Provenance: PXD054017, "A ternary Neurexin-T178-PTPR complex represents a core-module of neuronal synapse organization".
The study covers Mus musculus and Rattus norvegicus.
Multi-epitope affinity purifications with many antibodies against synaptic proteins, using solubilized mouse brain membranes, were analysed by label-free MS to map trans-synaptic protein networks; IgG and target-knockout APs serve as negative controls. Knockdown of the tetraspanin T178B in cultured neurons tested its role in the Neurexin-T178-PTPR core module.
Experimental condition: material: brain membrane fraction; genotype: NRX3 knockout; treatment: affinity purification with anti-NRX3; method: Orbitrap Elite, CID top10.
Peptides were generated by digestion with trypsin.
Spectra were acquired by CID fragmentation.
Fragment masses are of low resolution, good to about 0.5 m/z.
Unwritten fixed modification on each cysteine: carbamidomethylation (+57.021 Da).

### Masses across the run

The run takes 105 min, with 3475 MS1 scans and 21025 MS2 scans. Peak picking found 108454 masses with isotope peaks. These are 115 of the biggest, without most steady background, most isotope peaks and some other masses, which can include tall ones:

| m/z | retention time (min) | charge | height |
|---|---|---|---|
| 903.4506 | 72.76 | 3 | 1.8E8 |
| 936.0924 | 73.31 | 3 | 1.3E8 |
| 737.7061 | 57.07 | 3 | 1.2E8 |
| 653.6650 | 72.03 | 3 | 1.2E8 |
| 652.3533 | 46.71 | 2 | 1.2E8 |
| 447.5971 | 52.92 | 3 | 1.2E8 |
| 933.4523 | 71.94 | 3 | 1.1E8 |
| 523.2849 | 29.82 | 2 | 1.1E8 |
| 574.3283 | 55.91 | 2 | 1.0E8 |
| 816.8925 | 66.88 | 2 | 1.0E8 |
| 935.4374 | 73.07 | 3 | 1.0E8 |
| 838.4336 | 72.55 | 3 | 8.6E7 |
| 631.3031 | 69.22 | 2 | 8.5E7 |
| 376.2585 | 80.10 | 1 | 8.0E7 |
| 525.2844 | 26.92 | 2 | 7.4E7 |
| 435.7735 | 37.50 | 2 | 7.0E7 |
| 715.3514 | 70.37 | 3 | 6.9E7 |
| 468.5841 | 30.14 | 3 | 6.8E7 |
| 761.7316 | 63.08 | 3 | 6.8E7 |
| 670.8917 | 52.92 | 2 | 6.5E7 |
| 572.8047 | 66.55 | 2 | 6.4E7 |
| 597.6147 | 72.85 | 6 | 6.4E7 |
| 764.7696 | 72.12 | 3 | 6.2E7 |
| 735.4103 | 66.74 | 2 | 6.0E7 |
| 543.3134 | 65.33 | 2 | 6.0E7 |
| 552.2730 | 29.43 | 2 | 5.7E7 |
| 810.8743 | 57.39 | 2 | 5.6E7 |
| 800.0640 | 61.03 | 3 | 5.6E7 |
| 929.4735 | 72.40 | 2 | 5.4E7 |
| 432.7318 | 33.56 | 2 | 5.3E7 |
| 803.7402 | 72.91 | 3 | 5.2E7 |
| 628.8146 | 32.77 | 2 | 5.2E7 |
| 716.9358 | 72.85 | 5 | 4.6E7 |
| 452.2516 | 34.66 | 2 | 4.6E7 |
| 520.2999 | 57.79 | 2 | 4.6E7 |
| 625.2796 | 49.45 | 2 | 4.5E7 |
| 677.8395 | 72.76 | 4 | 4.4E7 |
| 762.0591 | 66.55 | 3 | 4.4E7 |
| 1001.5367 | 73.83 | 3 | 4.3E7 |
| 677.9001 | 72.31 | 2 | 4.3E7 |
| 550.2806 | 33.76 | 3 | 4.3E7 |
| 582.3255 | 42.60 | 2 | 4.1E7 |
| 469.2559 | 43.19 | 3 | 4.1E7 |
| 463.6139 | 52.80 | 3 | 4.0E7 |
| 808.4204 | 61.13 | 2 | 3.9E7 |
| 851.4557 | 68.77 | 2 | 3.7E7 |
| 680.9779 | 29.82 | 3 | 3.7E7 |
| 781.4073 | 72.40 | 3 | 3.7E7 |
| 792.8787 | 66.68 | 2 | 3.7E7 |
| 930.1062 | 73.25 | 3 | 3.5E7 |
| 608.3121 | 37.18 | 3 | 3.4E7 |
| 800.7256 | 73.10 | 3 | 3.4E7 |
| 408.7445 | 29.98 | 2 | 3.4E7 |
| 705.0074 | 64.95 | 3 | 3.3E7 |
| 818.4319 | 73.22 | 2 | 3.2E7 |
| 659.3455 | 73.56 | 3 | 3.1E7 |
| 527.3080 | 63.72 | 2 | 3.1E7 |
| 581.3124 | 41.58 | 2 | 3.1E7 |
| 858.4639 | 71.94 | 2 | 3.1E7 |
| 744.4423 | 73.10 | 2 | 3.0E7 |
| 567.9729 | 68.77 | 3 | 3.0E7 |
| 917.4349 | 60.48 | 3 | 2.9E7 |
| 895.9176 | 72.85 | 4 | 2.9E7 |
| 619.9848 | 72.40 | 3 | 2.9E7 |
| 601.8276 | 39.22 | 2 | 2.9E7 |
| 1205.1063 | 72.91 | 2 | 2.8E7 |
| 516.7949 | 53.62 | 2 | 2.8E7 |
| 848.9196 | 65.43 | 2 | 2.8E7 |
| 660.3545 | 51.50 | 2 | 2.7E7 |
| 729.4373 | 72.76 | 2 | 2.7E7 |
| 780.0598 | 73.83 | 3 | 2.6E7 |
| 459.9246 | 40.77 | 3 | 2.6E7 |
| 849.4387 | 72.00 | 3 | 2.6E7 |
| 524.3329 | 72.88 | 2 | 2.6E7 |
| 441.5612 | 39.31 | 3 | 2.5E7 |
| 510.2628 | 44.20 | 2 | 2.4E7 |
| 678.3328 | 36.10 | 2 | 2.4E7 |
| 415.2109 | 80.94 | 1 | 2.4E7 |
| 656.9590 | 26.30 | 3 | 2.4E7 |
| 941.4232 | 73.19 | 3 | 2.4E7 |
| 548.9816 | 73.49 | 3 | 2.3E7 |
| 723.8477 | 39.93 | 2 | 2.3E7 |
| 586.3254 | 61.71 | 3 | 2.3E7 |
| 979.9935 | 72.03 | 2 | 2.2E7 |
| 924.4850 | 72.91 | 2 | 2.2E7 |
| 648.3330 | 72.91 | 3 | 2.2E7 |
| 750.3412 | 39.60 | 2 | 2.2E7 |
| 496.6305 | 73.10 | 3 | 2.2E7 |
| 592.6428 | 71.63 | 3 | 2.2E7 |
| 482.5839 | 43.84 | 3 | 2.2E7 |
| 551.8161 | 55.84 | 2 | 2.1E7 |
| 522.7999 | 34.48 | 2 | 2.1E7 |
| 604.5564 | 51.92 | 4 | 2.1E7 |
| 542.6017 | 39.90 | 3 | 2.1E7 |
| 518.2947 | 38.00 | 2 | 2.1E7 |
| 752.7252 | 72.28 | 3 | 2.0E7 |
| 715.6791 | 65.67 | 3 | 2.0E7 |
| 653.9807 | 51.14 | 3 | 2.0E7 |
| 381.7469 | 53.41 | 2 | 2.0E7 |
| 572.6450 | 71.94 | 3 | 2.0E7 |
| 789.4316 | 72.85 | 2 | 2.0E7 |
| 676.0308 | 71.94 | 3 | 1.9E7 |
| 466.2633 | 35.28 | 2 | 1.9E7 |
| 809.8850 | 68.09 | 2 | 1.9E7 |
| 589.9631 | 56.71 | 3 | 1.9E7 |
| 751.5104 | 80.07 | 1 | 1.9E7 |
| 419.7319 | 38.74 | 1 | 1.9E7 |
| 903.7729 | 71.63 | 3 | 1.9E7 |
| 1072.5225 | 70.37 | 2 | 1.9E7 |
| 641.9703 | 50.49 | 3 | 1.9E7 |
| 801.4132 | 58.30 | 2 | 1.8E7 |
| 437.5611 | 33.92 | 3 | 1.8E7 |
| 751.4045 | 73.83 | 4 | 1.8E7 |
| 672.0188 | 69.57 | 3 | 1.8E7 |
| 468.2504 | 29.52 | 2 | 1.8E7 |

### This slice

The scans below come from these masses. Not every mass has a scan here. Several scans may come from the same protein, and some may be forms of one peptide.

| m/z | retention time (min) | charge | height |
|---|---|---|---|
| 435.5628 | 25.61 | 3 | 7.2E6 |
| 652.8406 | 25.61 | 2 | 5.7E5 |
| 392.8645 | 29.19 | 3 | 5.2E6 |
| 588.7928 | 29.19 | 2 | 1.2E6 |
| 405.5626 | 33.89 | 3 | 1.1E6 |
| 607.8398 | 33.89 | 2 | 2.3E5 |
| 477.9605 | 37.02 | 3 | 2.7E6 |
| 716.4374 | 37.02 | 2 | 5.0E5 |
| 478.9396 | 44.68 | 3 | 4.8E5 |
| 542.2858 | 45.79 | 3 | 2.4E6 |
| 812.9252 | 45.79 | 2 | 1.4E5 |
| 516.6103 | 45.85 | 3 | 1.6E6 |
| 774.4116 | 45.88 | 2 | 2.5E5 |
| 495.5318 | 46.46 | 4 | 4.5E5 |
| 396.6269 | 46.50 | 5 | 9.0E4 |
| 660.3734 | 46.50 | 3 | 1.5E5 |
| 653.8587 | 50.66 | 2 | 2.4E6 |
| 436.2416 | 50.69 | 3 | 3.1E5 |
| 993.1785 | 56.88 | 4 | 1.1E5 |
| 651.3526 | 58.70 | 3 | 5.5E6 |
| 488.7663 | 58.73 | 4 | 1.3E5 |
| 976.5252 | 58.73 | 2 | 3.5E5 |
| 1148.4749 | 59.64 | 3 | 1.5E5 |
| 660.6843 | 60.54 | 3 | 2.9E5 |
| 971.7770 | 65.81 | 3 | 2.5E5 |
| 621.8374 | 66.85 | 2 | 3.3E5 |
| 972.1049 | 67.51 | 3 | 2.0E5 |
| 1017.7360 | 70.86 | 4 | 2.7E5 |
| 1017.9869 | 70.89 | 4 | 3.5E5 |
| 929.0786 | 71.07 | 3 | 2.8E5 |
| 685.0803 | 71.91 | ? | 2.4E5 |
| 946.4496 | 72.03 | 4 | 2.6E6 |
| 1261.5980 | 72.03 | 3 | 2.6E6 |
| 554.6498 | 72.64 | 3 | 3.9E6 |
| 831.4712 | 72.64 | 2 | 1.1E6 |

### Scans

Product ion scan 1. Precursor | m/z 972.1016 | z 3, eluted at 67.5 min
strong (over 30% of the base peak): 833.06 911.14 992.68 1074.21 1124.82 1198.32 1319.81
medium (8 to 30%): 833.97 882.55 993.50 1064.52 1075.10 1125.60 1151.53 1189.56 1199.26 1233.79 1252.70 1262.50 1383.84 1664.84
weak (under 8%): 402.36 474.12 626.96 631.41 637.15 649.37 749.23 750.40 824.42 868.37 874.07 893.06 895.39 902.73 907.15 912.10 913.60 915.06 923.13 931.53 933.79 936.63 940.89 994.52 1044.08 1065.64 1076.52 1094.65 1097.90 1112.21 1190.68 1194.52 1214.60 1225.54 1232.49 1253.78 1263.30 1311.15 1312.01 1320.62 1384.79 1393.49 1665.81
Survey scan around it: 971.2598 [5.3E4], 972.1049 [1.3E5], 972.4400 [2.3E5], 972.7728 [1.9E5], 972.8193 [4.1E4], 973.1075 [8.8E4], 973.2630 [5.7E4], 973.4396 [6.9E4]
Interpreted peaks: 402.36 (y3), 631.41 (y5), 993.50 (y8), 1064.52 (y9), 1252.70 (y11), 626.96 (y11(2+)), 1664.84 (y15), 833.06 (y15(2+)), 911.14 (y17(2+)), 992.68 (y18(2+)), 1074.21 (y19(2+)), 1124.82 (y20(2+)), 1198.32 (y21(2+)), 1233.79 (y22(2+)), 1262.50 (y23(2+)), 1319.81 (y24(2+)), 931.53 (b8), 649.37 (b6-H2O), 1232.49 (b11-H2O), 882.55 (y16(2+) or b16(2+)), 1151.53 (y10 or b10), 1383.84 (y12 or y25(2+)), 994.52 (y8+i), 1065.64 (y9+i), 1253.78 (y11+i), 1665.81 (y15+i)
Likeliest peptide: FEN[Deamidated]GAFTYYGVPAIMTSACSDNDVRK (confidence 70%)
Protein: Metal transporter CNNM1 (Cnnm1, Q0GA42, Mus musculus), if the peptide is right

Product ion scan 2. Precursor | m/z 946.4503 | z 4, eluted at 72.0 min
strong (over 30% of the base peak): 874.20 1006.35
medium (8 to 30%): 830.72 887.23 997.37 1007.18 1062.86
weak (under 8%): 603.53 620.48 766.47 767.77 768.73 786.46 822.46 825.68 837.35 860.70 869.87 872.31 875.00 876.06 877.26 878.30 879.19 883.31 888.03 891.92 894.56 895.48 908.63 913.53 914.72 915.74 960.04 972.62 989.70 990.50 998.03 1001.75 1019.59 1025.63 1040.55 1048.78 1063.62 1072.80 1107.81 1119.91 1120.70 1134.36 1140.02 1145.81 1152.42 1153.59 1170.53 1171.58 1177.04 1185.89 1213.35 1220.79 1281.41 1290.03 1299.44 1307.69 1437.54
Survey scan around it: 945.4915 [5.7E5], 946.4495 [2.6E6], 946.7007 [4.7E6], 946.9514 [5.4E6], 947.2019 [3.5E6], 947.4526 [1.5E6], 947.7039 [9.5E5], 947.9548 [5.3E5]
Interpreted peaks: 620.48 (y5), 822.46 (y7), 1048.78 (y9), 874.20 (y15(2+)), 1006.35 (y17(2+)), 1062.86 (y18(2+)), 766.47 (b8), 894.56 (b9), 1170.53 (b11), 830.72 (b16(2+)), 887.23 (b17(2+)), 997.37 (y17-H2O(2+)), 895.48 (b9+i), 1171.58 (b11+i)
Likeliest peptide: SDFGGSNTQLYSSSNNLYTPDYSVHILSDVQFVK (confidence 90%)
Protein: Metal transporter CNNM1 (Cnnm1, Q0GA42, Mus musculus)

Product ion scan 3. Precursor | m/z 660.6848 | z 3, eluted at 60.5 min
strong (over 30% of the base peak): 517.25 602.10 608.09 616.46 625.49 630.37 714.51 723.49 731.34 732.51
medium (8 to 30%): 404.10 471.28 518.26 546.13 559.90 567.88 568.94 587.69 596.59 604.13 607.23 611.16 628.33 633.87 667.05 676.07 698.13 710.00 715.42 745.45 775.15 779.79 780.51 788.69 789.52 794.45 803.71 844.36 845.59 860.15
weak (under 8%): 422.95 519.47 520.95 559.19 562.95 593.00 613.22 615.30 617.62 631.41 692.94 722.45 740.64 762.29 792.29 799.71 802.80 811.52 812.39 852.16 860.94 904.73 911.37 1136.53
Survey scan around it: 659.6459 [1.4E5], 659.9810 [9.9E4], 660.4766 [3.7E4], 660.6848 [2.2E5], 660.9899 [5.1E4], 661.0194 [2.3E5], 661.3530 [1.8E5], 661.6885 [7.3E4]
Interpreted peaks: 404.10 (y3), 517.25 (y4), 630.37 (y5), 731.34 (y6), 844.36 (y7), 520.95 (y9(2+)), 911.37 (y16(2+)), 608.09 (y16(3+)), 1136.53 (b11), 625.49 (b12(2+)), 676.07 (b13(2+)), 613.22 (y5-NH3), 559.90 (b11-H2O(2+)), 616.46 (b12-H2O(2+)), 723.49 (b14-H2O(2+)), 518.26 (y4+i), 631.41 (y5+i)
Likeliest peptide: GTPQTPKDDPVLTLLS[Formyl]NR (confidence 85%)
Protein: Metal transporter CNNM1 (Cnnm1, Q0GA42, Mus musculus)

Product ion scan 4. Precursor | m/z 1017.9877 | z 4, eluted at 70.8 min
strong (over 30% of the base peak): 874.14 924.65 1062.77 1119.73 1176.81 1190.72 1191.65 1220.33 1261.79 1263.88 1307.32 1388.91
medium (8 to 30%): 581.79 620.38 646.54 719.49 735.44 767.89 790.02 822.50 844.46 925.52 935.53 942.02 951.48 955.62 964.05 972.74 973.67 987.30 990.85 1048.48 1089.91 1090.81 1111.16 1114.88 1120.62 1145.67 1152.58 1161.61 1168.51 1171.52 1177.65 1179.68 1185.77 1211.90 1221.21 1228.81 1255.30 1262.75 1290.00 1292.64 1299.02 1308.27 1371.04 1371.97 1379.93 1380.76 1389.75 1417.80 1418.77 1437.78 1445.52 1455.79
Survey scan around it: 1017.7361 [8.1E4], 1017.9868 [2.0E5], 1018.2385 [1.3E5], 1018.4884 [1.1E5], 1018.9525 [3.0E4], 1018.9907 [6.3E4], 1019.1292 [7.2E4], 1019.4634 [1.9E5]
Interpreted peaks: 620.38 (y5), 735.44 (y6), 822.50 (y7), 935.53 (y8), 1185.77 (y10), 874.14 (y15(2+)), 924.65 (y16(2+)), 1062.77 (y18(2+)), 1119.73 (y19(2+)), 1176.81 (y20(2+)), 1220.33 (y21(2+)), 1263.88 (y22(2+)), 1307.32 (y23(2+)), 1388.91 (y24(2+)), 1445.52 (y25(2+)), 1261.79 (y34(3+)), 1179.68 (b11), 1292.64 (b12), 1455.79 (b13), 1152.58 (b21-H2O(2+)), 964.05 (b18-H2O(2+) or y25(3+)), 1161.61 (b21(2+) or b11-H2O)
Likeliest peptide: ERSDFGGSNTQLYSSSNNLYTPDYSVHILSDVQFVK picked at isotope +1 (confidence 98%)
Protein: Metal transporter CNNM1 (Cnnm1, Q0GA42, Mus musculus)

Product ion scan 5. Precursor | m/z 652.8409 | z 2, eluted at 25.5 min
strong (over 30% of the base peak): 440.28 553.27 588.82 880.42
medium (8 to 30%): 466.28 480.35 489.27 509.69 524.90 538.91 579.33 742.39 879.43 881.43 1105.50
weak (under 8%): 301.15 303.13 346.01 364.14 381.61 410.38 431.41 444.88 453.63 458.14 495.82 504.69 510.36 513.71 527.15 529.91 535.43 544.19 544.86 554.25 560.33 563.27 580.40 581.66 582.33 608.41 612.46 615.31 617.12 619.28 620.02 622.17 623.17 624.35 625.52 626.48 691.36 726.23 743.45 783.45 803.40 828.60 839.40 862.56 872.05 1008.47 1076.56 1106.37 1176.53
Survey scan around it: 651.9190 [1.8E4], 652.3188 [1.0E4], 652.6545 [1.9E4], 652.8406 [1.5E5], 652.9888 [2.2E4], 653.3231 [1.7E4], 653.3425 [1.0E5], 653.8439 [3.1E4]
Interpreted peaks: 303.13 (y2), 466.28 (y3), 579.33 (y4), 742.39 (y5), 879.43 (y6), 440.28 (y6(2+)), 1008.47 (y7), 1105.50 (y8), 553.27 (y8(2+)), 1176.53 (y9), 588.82 (y9(2+)), 563.27 (b5), 726.23 (b6), 839.40 (b7), 580.40 (y4+i), 743.45 (y5+i), 1106.37 (y8+i)
Likeliest peptide: KAPEHYLYQR (confidence 99%)
Protein: Metal transporter CNNM1 (Cnnm1, Q0GA42, Mus musculus)

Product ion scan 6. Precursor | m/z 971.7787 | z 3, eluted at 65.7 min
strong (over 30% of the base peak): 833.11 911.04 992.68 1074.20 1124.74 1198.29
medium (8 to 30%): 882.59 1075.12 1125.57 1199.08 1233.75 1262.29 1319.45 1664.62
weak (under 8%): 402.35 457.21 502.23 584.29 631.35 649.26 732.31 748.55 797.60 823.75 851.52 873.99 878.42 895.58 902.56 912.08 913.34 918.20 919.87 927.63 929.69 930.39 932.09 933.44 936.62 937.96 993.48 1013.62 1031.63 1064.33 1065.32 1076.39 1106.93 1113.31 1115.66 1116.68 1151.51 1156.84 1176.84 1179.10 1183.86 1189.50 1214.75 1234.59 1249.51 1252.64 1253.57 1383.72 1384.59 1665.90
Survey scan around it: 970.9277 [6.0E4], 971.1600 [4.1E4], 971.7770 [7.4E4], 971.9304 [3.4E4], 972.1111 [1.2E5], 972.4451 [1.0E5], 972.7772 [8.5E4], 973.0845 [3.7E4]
Interpreted peaks: 402.35 (y3), 631.35 (y5), 1151.51 (y10), 1252.64 (y11), 1664.62 (y15), 833.11 (y15(2+)), 882.59 (y16(2+)), 911.04 (y17(2+)), 992.68 (y18(2+)), 1074.20 (y19(2+)), 1124.74 (y20(2+)), 1198.29 (y21(2+)), 1233.75 (y22(2+)), 1262.29 (y23(2+)), 1319.45 (y24(2+)), 930.39 (b8), 1249.51 (b11), 502.23 (b5-NH3), 649.26 (b6-NH3), 913.34 (b8-NH3), 1253.57 (y11+i)
Likeliest peptide: FENGAFTYYGVPAIMTSACSDNDVRK (confidence 99%)
Protein: Metal transporter CNNM1 (Cnnm1, Q0GA42, Mus musculus)

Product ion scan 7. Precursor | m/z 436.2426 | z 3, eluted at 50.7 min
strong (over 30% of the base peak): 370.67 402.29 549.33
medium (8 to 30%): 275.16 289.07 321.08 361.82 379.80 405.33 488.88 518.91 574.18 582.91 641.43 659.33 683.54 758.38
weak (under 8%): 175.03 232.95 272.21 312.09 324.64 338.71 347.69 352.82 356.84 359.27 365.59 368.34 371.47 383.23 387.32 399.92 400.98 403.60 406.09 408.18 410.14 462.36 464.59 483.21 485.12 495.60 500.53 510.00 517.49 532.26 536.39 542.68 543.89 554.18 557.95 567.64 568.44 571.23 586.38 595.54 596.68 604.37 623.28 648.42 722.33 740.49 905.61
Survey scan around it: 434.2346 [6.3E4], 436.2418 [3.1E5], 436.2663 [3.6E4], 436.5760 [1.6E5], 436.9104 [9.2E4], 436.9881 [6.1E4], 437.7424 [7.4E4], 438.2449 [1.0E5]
Interpreted peaks: 175.03 (y1), 289.07 (y2), 402.29 (y3), 549.33 (y4), 275.16 (y4(2+)), 648.42 (y5), 368.34 (y6(2+)), 604.37 (y12(2+)), 659.33 (b8), 758.38 (b9), 379.80 (b9(2+)), 905.61 (b10), 641.43 (b8-H2O), 321.08 (b8-H2O(2+)), 370.67 (b9-H2O(2+))
Likeliest peptide: VGSLAGSSVFLNR (confidence 99%)
Protein: Metal transporter CNNM1 (Cnnm1, Q0GA42, Mus musculus)

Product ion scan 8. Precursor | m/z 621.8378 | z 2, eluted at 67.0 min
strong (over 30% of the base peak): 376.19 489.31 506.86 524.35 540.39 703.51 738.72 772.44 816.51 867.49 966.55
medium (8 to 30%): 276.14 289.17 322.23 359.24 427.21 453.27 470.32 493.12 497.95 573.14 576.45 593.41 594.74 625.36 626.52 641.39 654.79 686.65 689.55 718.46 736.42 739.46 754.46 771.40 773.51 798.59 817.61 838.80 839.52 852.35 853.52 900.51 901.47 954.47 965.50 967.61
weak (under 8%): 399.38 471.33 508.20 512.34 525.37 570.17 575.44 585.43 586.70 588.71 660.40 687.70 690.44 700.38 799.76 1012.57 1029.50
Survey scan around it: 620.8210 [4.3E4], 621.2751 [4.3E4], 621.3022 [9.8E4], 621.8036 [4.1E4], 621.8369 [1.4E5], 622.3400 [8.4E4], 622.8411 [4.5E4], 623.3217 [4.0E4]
Interpreted peaks: 289.17 (y2), 376.19 (y3), 489.31 (y4), 703.51 (y6), 816.51 (y7), 1012.57 (y9), 506.86 (y9(2+)), 427.21 (b4), 540.39 (b5), 641.39 (b6), 754.46 (b7), 867.49 (b8), 954.47 (b9), 359.24 (y3-NH3), 585.43 (y5-NH3), 736.42 (b7-H2O), 512.34 (a5), 839.52 (a8), 817.61 (y7+i)
Likeliest peptide: DDPVLTLLSNR (confidence 99%)
Protein: Metal transporter CNNM1 (Cnnm1, Q0GA42, Mus musculus)

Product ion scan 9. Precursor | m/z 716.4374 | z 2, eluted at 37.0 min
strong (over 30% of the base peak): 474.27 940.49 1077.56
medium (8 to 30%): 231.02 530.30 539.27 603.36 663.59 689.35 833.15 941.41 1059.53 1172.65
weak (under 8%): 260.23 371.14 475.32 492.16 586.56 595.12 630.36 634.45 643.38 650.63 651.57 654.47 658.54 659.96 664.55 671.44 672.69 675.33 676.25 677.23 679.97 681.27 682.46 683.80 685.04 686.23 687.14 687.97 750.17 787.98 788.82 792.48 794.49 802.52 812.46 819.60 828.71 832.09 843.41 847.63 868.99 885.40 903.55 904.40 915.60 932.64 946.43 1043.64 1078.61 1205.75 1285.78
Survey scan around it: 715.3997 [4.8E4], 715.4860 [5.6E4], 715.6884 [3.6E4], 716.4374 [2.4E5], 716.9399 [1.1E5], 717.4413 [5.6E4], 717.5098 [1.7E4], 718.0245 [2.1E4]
Interpreted peaks: 260.23 (y2), 630.36 (y5), 843.41 (y7), 940.49 (y8), 1077.56 (y9), 539.27 (y9(2+)), 1205.75 (y10), 603.36 (y10(2+)), 659.96 (y11(2+)), 492.16 (b4), 802.52 (b7), 915.60 (b8), 1043.64 (b9), 1172.65 (b10), 1285.78 (b11), 371.14 (y3-H2O), 1059.53 (y9-H2O), 530.30 (y9-H2O(2+)), 474.27 (b4-H2O), 941.41 (y8+i), 1078.61 (y9+i)
Likeliest peptide: LLKHPNVIQELK (confidence 99%)
Protein: Metal transporter CNNM1 (Cnnm1, Q0GA42, Mus musculus) (or a close relative)

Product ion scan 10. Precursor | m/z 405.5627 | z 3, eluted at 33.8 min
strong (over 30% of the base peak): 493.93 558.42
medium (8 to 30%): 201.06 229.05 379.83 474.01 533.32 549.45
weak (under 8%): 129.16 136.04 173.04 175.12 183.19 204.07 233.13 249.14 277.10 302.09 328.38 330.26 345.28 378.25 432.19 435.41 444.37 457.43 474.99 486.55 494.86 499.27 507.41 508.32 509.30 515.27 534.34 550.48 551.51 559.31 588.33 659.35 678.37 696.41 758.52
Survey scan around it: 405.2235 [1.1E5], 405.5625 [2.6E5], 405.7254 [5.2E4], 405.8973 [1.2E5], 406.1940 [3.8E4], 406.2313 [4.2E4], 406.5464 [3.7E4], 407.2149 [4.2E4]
Interpreted peaks: 474.01 (y4), 379.83 (y7(2+)), 444.37 (y8(2+)), 493.93 (y9(2+)), 558.42 (y10(2+)), 229.05 (b2), 435.41 (y8-H2O(2+)), 549.45 (y10-H2O(2+)), 201.06 (a2), 474.99 (y4+i)
Likeliest peptide: VEVEVGKEGLR (confidence 99%)
Protein: Metal transporter CNNM1 (Cnnm1, Q0GA42, Mus musculus)

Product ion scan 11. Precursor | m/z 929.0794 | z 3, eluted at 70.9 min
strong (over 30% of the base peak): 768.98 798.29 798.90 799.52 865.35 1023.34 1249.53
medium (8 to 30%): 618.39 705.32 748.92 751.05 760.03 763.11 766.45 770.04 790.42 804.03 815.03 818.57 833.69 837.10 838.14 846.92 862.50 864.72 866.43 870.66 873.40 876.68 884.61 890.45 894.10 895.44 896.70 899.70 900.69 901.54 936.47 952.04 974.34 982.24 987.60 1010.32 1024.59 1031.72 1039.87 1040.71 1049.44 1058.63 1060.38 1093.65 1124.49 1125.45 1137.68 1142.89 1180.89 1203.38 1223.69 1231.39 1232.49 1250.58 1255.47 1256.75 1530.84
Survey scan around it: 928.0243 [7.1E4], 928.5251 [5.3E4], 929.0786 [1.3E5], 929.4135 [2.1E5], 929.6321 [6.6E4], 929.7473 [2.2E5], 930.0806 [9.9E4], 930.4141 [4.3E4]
Compared with scan 6, this peptide measures about 128.10 Da lighter. Shared peaks include scan 6's b11. Shifted by that mass, divided by the ion's charge: scan 6's y10 to 1023.34 (y9 here), y11 to 1124.49 (y10 here), y15(2+) to 768.98 (y14(2+) here), y16(2+) to 818.57 (y15(2+) here), y17(2+) to 846.92 (y16(2+) here).
Interpreted peaks: 618.39 (y5), 705.32 (y6), 865.35 (y7), 936.47 (y8), 1023.34 (y9), 1124.49 (y10), 1255.47 (y11), 768.98 (y14(2+)), 818.57 (y15(2+)), 846.92 (y16(2+)), 1060.38 (y19(2+)), 1249.53 (b11), 1256.75 (b23(2+)), 866.43 (y7+i), 1125.45 (y10+i), 1250.58 (b11+i)
Likeliest peptide: FENGAFTYYGVPAIMTSACSDNDVR (confidence 99%)
Protein: Metal transporter CNNM1 (Cnnm1, Q0GA42, Mus musculus)

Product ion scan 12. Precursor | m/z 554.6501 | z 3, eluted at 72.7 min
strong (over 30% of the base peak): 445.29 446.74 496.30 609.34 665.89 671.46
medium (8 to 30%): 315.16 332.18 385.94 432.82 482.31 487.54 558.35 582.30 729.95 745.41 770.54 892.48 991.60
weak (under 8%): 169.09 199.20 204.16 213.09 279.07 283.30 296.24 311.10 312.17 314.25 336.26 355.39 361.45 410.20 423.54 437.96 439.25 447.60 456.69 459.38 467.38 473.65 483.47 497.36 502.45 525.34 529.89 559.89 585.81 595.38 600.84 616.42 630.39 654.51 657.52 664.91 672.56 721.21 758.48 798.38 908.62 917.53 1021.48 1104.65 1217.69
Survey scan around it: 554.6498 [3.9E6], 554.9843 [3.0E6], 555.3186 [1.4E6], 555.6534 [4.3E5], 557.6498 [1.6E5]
Interpreted peaks: 204.16 (y2), 332.18 (y3), 445.29 (y4), 558.35 (y5), 671.46 (y6), 336.26 (y6(2+)), 770.54 (y7), 385.94 (y7(2+)), 917.53 (y8), 459.38 (y8(2+)), 467.38 (b4), 582.30 (b5), 745.41 (b6), 892.48 (b7), 446.74 (b7(2+)), 991.60 (b8), 496.30 (b8(2+)), 1104.65 (b9), 1217.69 (b10), 609.34 (b10(2+)), 665.89 (b11(2+)), 729.95 (b12(2+)), 758.48 (b13(2+)), 314.25 (y3-H2O), 315.16 (y3-NH3), 654.51 (y6-NH3), 487.54 (b8-H2O(2+)), 439.25 (a4), 672.56 (y6+i)
Likeliest peptide: NRPVDYFVLLLQGK (confidence 99%)
Protein: Metal transporter CNNM1 (Cnnm1, Q0GA42, Mus musculus)

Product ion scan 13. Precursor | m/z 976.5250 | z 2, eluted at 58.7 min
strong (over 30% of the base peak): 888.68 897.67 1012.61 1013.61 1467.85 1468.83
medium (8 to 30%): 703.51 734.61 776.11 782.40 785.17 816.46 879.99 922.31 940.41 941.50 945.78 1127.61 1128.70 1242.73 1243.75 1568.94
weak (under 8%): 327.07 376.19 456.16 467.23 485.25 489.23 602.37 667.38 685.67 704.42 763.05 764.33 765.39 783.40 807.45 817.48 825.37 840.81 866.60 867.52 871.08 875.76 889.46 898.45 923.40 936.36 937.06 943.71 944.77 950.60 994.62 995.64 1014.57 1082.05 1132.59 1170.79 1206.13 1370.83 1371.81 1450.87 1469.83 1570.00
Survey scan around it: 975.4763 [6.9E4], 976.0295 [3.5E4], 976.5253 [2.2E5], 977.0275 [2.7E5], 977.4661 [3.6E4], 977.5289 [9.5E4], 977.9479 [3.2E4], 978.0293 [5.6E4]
Compared with scan 3, the neutral mass is about 28.00 Da lighter. Shifted by that mass: that scan's y3 to 376.19, y4 to 489.23, y5 to 602.37, y6 to 703.51, y7 to 816.46.
Interpreted peaks: 376.19 (y3), 489.23 (y4), 602.37 (y5), 703.51 (y6), 816.46 (y7), 1012.61 (y9), 1127.61 (y10), 1242.73 (y11), 1370.83 (y12), 1467.85 (y13), 734.61 (y13(2+)), 1568.94 (y14), 785.17 (y14(2+)), 897.67 (y16(2+)), 485.25 (b5), 825.37 (b8), 940.41 (b9), 994.62 (y9-H2O), 995.64 (y9-NH3), 1450.87 (y13-NH3), 776.11 (y14-H2O(2+)), 888.68 (y16-H2O(2+)), 467.23 (b5-H2O), 807.45 (b8-H2O), 922.31 (b9-H2O), 704.42 (y6+i), 817.48 (y7+i), 941.50 (b9+i), 1013.61 (y9+i), 1128.70 (y10+i), 1243.75 (y11+i), 1371.81 (y12+i), 1468.83 (y13+i), 1570.00 (y14+i)
Likeliest peptide: GTPQTPKDDPVLTLLSNR (confidence 99%)
Protein: Metal transporter CNNM1 (Cnnm1, Q0GA42, Mus musculus)

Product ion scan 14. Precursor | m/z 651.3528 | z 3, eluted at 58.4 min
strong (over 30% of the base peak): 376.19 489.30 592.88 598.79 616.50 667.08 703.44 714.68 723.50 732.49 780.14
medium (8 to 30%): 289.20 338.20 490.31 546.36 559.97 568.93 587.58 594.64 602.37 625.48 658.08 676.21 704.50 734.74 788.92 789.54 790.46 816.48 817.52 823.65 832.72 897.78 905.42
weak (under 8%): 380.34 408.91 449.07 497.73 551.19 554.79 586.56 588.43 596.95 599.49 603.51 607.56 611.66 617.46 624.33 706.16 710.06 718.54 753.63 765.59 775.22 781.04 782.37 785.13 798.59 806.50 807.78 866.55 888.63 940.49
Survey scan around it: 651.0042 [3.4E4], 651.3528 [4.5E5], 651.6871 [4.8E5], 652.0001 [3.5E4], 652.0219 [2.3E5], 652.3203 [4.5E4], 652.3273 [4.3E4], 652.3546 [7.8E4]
The same neutral mass as scan 13, at another charge and at about the same time. Shared peaks include that scan's y3, y4, y5, y6, y7, y13(2+), y14(2+) and y16(2+).
Interpreted peaks: 289.20 (y2), 376.19 (y3), 489.30 (y4), 602.37 (y5), 703.44 (y6), 816.48 (y7), 734.74 (y13(2+)), 785.13 (y14(2+)), 897.78 (y16(2+)), 598.79 (y16(3+)), 940.49 (b9), 568.93 (b11(2+)), 625.48 (b12(2+)), 676.21 (b13(2+)), 732.49 (b14(2+)), 788.92 (b15(2+)), 832.72 (b16(2+)), 798.59 (y7-H2O), 559.97 (b11-H2O(2+)), 616.50 (b12-H2O(2+)), 667.08 (b13-H2O(2+)), 723.50 (b14-H2O(2+)), 780.14 (b15-H2O(2+)), 823.65 (b16-H2O(2+)), 490.31 (y4+i), 603.51 (y5+i), 704.50 (y6+i), 817.52 (y7+i)
Likeliest peptide: GTPQTPKDDPVLTLLSNR (confidence 99%)
Protein: Metal transporter CNNM1 (Cnnm1, Q0GA42, Mus musculus)

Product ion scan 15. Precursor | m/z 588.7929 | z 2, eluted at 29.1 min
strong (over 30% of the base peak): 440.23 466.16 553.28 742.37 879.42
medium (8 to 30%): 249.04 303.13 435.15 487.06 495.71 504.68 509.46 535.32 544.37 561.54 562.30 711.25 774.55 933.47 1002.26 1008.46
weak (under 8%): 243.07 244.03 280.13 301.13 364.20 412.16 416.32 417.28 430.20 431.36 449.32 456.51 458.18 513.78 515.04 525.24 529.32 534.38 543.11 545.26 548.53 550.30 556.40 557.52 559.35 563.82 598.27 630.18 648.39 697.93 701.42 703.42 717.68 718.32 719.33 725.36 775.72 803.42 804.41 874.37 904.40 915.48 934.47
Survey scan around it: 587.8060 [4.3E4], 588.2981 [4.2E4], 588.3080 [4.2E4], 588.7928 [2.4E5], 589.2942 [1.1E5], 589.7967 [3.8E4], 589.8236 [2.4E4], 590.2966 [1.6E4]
Compared with scan 5, the neutral mass is about 128.10 Da lighter. Shared peaks include scan 5's y2, y3, y5, y6, y6(2+), y7 and y8(2+). Moved by the same mass: that scan's b5 to 435.15 (b4 here), b6 to 598.27 (b5 here), b7 to 711.25 (b6 here).
Interpreted peaks: 303.13 (y2), 466.16 (y3), 742.37 (y5), 879.42 (y6), 440.23 (y6(2+)), 1008.46 (y7), 504.68 (y7(2+)), 553.28 (y8(2+)), 435.15 (b4), 598.27 (b5), 711.25 (b6), 874.37 (b7), 562.30 (y4-NH3), 725.36 (y5-NH3), 495.71 (y7-H2O(2+)), 544.37 (y8-H2O(2+)), 280.13 (b3-H2O)
Likeliest peptide: APEHYLYQR (confidence 99%)
Protein: Metal transporter CNNM1 (Cnnm1, Q0GA42, Mus musculus)

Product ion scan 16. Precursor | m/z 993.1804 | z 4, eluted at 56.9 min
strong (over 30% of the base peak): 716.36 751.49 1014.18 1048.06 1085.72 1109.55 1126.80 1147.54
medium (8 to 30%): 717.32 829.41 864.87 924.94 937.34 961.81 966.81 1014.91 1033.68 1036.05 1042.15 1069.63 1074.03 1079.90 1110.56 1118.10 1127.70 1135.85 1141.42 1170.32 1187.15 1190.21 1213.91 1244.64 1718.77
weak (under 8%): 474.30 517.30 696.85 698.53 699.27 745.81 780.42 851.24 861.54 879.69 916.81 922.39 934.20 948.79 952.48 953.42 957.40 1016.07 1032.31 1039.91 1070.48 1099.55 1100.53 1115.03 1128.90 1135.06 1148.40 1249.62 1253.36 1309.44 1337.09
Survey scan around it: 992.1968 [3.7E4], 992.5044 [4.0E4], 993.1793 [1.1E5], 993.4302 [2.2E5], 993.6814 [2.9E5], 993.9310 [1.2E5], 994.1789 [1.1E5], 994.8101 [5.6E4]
Interpreted peaks: 474.30 (y4), 861.54 (y8), 1033.68 (y10), 517.30 (y10(2+)), 1249.62 (y12), 864.87 (y16(2+)), 1014.18 (y19(2+)), 1126.80 (y21(2+)), 751.49 (y21(3+)), 1170.32 (y22(2+)), 1213.91 (y23(2+)), 937.34 (y26(3+)), 1048.06 (y29(3+)), 1085.72 (y30(3+)), 1109.55 (y31(3+)), 1147.54 (y32(3+)), 1190.21 (y33(3+)), 1244.64 (y34(3+)), 716.36 (b6), 829.41 (b7), 1718.77 (b15), 1141.42 (y32-H2O(3+)), 1042.15 (y29-H2O(3+) or y29-NH3(3+)), 717.32 (b6+i)
Likeliest peptide: [Gln->pyro-Glu]-QQYQNALTACHMDSSPQSPDMEAFTDGDSTKAPTTR (confidence 99%)
Protein: Metal transporter CNNM1 (Cnnm1, Q0GA42, Mus musculus)

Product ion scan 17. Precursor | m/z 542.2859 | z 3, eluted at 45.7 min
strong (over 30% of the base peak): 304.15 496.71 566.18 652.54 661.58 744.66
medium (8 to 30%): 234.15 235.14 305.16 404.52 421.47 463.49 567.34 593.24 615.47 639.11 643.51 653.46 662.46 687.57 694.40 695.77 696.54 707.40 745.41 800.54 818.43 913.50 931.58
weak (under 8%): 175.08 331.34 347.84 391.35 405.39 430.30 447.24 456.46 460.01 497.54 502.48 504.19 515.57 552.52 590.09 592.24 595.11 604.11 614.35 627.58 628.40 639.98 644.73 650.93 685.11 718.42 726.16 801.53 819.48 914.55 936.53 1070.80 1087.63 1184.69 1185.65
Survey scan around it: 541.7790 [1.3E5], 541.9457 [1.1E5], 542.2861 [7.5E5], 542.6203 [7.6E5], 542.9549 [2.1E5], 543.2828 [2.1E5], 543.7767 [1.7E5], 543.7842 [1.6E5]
Interpreted peaks: 304.15 (y2), 566.18 (y4), 694.40 (y5), 404.52 (y6(2+)), 936.53 (y7), 639.11 (y10(2+)), 695.77 (y11(2+)), 744.66 (y12(2+)), 496.71 (y12(3+)), 235.14 (b2), 818.43 (b7), 931.58 (b8), 661.58 (b11(2+)), 430.30 (b4-H2O), 913.50 (b8-H2O), 652.54 (b11-H2O(2+)), 567.34 (y4+i), 914.55 (b8-H2O+i)
Likeliest peptide: HPNVIQELKFDER (confidence 99%)
Protein: Metal transporter CNNM1 (Cnnm1, Q0GA42, Mus musculus)

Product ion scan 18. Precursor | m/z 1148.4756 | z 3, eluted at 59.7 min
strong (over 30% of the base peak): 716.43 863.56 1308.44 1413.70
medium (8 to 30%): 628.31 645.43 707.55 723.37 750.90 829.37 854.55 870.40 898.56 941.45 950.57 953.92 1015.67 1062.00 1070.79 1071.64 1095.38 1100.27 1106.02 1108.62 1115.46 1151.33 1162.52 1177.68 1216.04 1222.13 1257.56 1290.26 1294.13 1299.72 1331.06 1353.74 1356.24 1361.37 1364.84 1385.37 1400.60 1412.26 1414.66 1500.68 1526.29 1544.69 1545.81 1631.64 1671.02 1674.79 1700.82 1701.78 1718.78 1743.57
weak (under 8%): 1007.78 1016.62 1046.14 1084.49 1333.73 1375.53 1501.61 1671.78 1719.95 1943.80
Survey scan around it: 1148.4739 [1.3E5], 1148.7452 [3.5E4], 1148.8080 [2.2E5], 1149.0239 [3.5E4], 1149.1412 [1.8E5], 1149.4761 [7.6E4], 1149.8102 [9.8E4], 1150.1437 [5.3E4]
Against scan 16, this peptide measures about 526.29 Da lighter. The peaks in common include scan 16's b6, b7 and b15. Shifted by that mass, divided by the ion's charge: scan 16's y12 to 723.37 (y7 here), y19(2+) to 750.90 (y14(2+) here), y21(2+) to 863.56 (y16(2+) here), y23(2+) to 950.57 (y18(2+) here).
Interpreted peaks: 723.37 (y7), 870.40 (y8), 941.45 (y9), 1413.70 (y13), 707.55 (y13(2+)), 1500.68 (y14), 750.90 (y14(2+)), 863.56 (y16(2+)), 950.57 (y18(2+)), 1222.13 (y22(2+)), 1257.56 (y23(2+)), 1308.44 (y24(2+)), 1364.84 (y25(2+)), 645.43 (b5), 716.43 (b6), 829.37 (b7), 1544.69 (b13), 1631.64 (b14), 1718.78 (b15), 1943.80 (b17), 1361.37 (b24(2+)), 854.55 (y16-H2O(2+)), 628.31 (b5-NH3), 1414.66 (y13+i), 1501.61 (y14+i), 1545.81 (b13+i), 1719.95 (b15+i)
Likeliest peptide: [Gln->pyro-Glu]-QQYQNALTACHMDSSPQSPDMEAFTDGDSTK (confidence 99%)
Protein: Metal transporter CNNM1 (Cnnm1, Q0GA42, Mus musculus)

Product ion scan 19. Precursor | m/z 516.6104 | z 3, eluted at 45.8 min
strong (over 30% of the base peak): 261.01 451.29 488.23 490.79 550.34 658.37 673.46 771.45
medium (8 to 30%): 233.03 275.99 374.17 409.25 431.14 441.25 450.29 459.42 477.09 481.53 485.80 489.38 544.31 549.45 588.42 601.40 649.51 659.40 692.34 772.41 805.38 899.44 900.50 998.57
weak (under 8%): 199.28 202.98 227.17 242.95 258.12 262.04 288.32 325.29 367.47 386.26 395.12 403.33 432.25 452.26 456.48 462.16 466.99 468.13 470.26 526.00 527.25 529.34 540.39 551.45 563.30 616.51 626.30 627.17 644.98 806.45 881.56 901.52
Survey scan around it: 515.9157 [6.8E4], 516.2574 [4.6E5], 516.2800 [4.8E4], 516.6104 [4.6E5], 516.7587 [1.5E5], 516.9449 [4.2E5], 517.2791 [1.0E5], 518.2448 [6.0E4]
Interpreted peaks: 288.32 (y2), 451.29 (y3), 550.34 (y4), 275.99 (y4(2+)), 649.51 (y5), 325.29 (y5(2+)), 466.99 (y8(2+)), 644.98 (y11(2+)), 673.46 (y12(2+)), 202.98 (b2), 529.34 (b5), 616.51 (b6), 899.44 (b9), 450.29 (b9(2+)), 998.57 (b10), 549.45 (b11(2+)), 409.25 (y7-H2O(2+)), 441.25 (b9-H2O(2+)), 490.79 (b10-H2O(2+)), 588.42 (y10(2+) or a6), 452.26 (y3+i), 551.45 (y4+i), 900.50 (b9+i)
Likeliest peptide: SDGLRSPGEVVYLR (confidence 99%)
Protein: Metal transporter CNNM1 (Cnnm1, Q0GA42, Mus musculus)

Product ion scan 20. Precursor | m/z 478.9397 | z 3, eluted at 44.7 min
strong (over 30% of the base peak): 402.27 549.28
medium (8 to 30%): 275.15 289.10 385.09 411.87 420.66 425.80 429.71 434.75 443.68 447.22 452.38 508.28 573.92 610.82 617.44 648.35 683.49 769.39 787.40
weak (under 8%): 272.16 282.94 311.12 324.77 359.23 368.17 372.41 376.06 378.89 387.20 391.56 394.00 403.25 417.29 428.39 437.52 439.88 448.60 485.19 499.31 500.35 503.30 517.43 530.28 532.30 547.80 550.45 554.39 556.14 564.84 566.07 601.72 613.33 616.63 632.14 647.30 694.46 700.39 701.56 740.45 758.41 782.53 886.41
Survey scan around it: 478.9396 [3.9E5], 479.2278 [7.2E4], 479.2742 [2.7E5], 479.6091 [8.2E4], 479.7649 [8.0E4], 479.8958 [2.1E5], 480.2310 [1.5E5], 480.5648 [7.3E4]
Compared with scan 7, the neutral mass is about 128.09 Da heavier. Shared peaks include that scan's y2, y3, y4, y4(2+) and y5. Moved by the same mass, divided by the ion's charge: scan 7's b8 to 787.40 (b9 here), b9 to 886.41 (b10 here), b9(2+) to 443.68 (b10(2+) here).
Interpreted peaks: 289.10 (y2), 402.27 (y3), 549.28 (y4), 275.15 (y4(2+)), 648.35 (y5), 411.87 (y7(2+)), 485.19 (b5), 613.33 (b7), 700.39 (b8), 787.40 (b9), 886.41 (b10), 443.68 (b10(2+)), 573.92 (b12(2+)), 769.39 (b9-H2O), 434.75 (b10-H2O(2+)), 508.28 (b11-H2O(2+)), 385.09 (y3-NH3 or b9-H2O(2+)), 403.25 (y3+i), 550.45 (y4+i)
Likeliest peptide: KVGSLAGSSVFLNR (confidence 99%)
Protein: Metal transporter CNNM1 (Cnnm1, Q0GA42, Mus musculus)

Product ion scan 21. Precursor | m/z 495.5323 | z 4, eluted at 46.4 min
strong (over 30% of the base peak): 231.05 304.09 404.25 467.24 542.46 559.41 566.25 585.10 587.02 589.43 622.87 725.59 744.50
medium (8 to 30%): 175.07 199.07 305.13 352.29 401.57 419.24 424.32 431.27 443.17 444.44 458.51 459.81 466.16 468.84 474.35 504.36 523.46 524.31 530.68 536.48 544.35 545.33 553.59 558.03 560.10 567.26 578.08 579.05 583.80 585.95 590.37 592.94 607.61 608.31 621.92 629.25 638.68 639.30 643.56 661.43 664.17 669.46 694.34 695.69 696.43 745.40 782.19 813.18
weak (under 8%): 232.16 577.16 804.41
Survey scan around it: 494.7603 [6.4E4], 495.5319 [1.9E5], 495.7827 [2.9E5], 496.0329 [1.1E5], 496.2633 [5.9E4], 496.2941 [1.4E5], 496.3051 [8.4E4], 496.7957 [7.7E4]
Against scan 17, the neutral mass is about 354.26 Da heavier. Shared peaks include that scan's y2, y4, y5, y6(2+) and y12(2+).
Interpreted peaks: 175.07 (y1), 304.09 (y2), 419.24 (y3), 566.25 (y4), 694.34 (y5), 404.25 (y6(2+)), 744.50 (y12(2+)), 813.18 (y13(2+)), 542.46 (y13(3+)), 585.10 (y14(3+)), 622.87 (y15(3+)), 352.29 (b6(2+)), 458.51 (b8(2+)), 587.02 (b10(2+)), 643.56 (b11(2+)), 559.41 (b14(3+)), 474.35 (b4-H2O), 589.43 (b5 or y9(2+)), 567.26 (y4+i)
Likeliest peptide: LLKHPNVIQELKFDER (confidence 99%)
Protein: Metal transporter CNNM1 (Cnnm1, Q0GA42, Mus musculus)

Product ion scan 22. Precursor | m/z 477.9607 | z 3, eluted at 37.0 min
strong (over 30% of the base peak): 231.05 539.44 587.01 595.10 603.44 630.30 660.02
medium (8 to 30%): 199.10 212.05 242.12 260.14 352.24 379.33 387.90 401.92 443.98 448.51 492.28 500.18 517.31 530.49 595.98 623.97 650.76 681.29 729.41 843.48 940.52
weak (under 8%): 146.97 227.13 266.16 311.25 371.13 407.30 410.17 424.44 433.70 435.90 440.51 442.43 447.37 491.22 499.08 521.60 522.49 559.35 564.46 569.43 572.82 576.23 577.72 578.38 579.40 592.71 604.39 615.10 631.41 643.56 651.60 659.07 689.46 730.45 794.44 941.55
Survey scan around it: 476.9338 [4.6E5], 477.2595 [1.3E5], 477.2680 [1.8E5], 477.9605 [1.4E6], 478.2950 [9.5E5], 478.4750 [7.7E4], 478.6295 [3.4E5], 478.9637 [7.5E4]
Same neutral mass as scan 9, at another charge and at about the same time. Recurring here: scan 9's b4, y2, y5, y7, y8, y9(2+), y10(2+) and y11(2+).
Interpreted peaks: 260.14 (y2), 517.31 (y4), 630.30 (y5), 729.41 (y6), 843.48 (y7), 940.52 (y8), 539.44 (y9(2+)), 603.44 (y10(2+)), 660.02 (y11(2+)), 227.13 (b2), 492.28 (b4), 352.24 (b6(2+)), 401.92 (b7(2+)), 587.01 (b10(2+)), 643.56 (b11(2+)), 242.12 (y2-H2O), 500.18 (y4-NH3), 530.49 (y9-H2O(2+)), 199.10 (a2), 631.41 (y5+i), 730.45 (y6+i), 941.55 (y8+i)
Likeliest peptide: LLKHPNVIQELK (confidence 99%)
Protein: Metal transporter CNNM1 (Cnnm1, Q0GA42, Mus musculus) (or a close relative)

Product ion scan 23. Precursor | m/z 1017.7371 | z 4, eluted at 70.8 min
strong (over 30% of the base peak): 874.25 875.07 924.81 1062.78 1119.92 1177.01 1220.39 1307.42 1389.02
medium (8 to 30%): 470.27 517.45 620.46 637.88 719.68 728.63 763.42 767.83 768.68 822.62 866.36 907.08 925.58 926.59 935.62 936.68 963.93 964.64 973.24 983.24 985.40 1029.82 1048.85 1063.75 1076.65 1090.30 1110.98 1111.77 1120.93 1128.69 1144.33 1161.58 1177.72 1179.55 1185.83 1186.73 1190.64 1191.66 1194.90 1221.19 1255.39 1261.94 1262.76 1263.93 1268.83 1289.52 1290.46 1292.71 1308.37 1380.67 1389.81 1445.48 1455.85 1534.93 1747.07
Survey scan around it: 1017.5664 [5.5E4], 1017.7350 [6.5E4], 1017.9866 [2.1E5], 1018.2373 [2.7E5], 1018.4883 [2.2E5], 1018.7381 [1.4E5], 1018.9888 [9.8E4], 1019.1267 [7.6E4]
Relative to scan 2, the neutral mass is about 285.15 Da heavier. Recurring here: scan 2's y5, y7, y9, y15(2+) and y18(2+). Moved by the same mass, divided by the ion's charge: that scan's b9 to 1179.55 (b11 here), b11 to 1455.85 (b13 here), b16(2+) to 973.24 (b18(2+) here), b17(2+) to 1029.82 (b19(2+) here).
Interpreted peaks: 620.46 (y5), 822.62 (y7), 935.62 (y8), 1048.85 (y9), 1185.83 (y10), 1534.93 (y13), 1747.07 (y15), 874.25 (y15(2+)), 924.81 (y16(2+)), 1062.78 (y18(2+)), 1119.92 (y19(2+)), 1177.01 (y20(2+)), 1220.39 (y21(2+)), 1263.93 (y22(2+)), 1307.42 (y23(2+)), 1389.02 (y24(2+)), 1445.48 (y25(2+)), 1261.94 (y34(3+)), 1179.55 (b11), 1292.71 (b12), 1455.85 (b13), 728.63 (b13(2+)), 973.24 (b18(2+)), 1029.82 (b19(2+)), 470.27 (b4-H2O), 963.93 (b18-H2O(2+) or y25(3+)), 1161.58 (b21(2+) or b11-H2O), 1186.73 (y10+i)
Likeliest peptide: ERSDFGGSNTQLYSSSNNLYTPDYSVHILSDVQFVK (confidence 99%)
Protein: Metal transporter CNNM1 (Cnnm1, Q0GA42, Mus musculus)

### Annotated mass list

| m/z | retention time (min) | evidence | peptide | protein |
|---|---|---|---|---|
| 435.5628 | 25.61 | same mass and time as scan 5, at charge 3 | KAPEHYLYQR | Cnnm1 |
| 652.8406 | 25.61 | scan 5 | KAPEHYLYQR | Cnnm1 |
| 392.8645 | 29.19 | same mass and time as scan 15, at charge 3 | APEHYLYQR | Cnnm1 |
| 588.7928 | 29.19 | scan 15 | APEHYLYQR | Cnnm1 |
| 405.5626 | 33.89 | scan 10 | VEVEVGKEGLR | Cnnm1 |
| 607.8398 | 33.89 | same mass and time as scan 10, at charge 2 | VEVEVGKEGLR | Cnnm1 |
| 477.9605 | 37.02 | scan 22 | LLKHPNVIQELK | Cnnm1 (or a close relative) |
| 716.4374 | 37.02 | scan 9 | LLKHPNVIQELK | Cnnm1 (or a close relative) |
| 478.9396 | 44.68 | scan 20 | KVGSLAGSSVFLNR | Cnnm1 |
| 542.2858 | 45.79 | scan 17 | HPNVIQELKFDER | Cnnm1 |
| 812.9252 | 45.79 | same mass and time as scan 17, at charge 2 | HPNVIQELKFDER | Cnnm1 |
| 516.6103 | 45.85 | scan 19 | SDGLRSPGEVVYLR | Cnnm1 |
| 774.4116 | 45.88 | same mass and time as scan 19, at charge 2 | SDGLRSPGEVVYLR | Cnnm1 |
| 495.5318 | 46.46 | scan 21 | LLKHPNVIQELKFDER | Cnnm1 |
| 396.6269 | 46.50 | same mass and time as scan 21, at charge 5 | LLKHPNVIQELKFDER | Cnnm1 |
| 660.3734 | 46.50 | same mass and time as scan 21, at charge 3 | LLKHPNVIQELKFDER | Cnnm1 |
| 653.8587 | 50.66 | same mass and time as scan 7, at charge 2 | VGSLAGSSVFLNR | Cnnm1 |
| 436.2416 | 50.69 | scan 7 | VGSLAGSSVFLNR | Cnnm1 |
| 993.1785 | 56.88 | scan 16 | [Gln->pyro-Glu]-QQYQNALTACHMDSSPQSPDMEAFTDGDSTKAPTTR | Cnnm1 |
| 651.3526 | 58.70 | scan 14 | GTPQTPKDDPVLTLLSNR | Cnnm1 |
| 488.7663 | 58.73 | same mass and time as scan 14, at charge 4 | GTPQTPKDDPVLTLLSNR | Cnnm1 |
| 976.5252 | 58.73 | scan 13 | GTPQTPKDDPVLTLLSNR | Cnnm1 |
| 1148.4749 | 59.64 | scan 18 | [Gln->pyro-Glu]-QQYQNALTACHMDSSPQSPDMEAFTDGDSTK | Cnnm1 |
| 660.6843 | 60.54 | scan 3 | GTPQTPKDDPVLTLLS[Formyl]NR | Cnnm1 |
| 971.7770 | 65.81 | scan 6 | FENGAFTYYGVPAIMTSACSDNDVRK | Cnnm1 |
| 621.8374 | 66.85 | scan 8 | DDPVLTLLSNR | Cnnm1 |
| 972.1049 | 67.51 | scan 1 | FEN[Deamidated]GAFTYYGVPAIMTSACSDNDVRK (uncertain) | Cnnm1, if the peptide is right |
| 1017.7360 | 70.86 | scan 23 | ERSDFGGSNTQLYSSSNNLYTPDYSVHILSDVQFVK | Cnnm1 |
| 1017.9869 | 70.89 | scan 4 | ERSDFGGSNTQLYSSSNNLYTPDYSVHILSDVQFVK picked at isotope +1 | Cnnm1 |
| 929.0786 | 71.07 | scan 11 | FENGAFTYYGVPAIMTSACSDNDVR | Cnnm1 |
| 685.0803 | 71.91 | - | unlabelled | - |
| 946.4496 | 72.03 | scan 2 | SDFGGSNTQLYSSSNNLYTPDYSVHILSDVQFVK | Cnnm1 |
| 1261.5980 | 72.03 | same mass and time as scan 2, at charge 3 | SDFGGSNTQLYSSSNNLYTPDYSVHILSDVQFVK | Cnnm1 |
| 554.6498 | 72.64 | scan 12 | NRPVDYFVLLLQGK | Cnnm1 |
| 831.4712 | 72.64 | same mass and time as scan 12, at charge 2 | NRPVDYFVLLLQGK | Cnnm1 |

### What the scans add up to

- Scans 2, 3, 4, 5, 6, 7, 8, 9, 10, 11, 12, 13, 14, 15, 16, 17, 18, 19, 20, 21, 22 and 23: 18 peptides of Metal transporter CNNM1 (Cnnm1, Q0GA42, Mus musculus). These scans cover residues 637-652, 655-728, 745-780, 784-837 and 845-858 of its 951 residues. 1 of the peptides could also come from a close relative. Scan 1 may belong here too.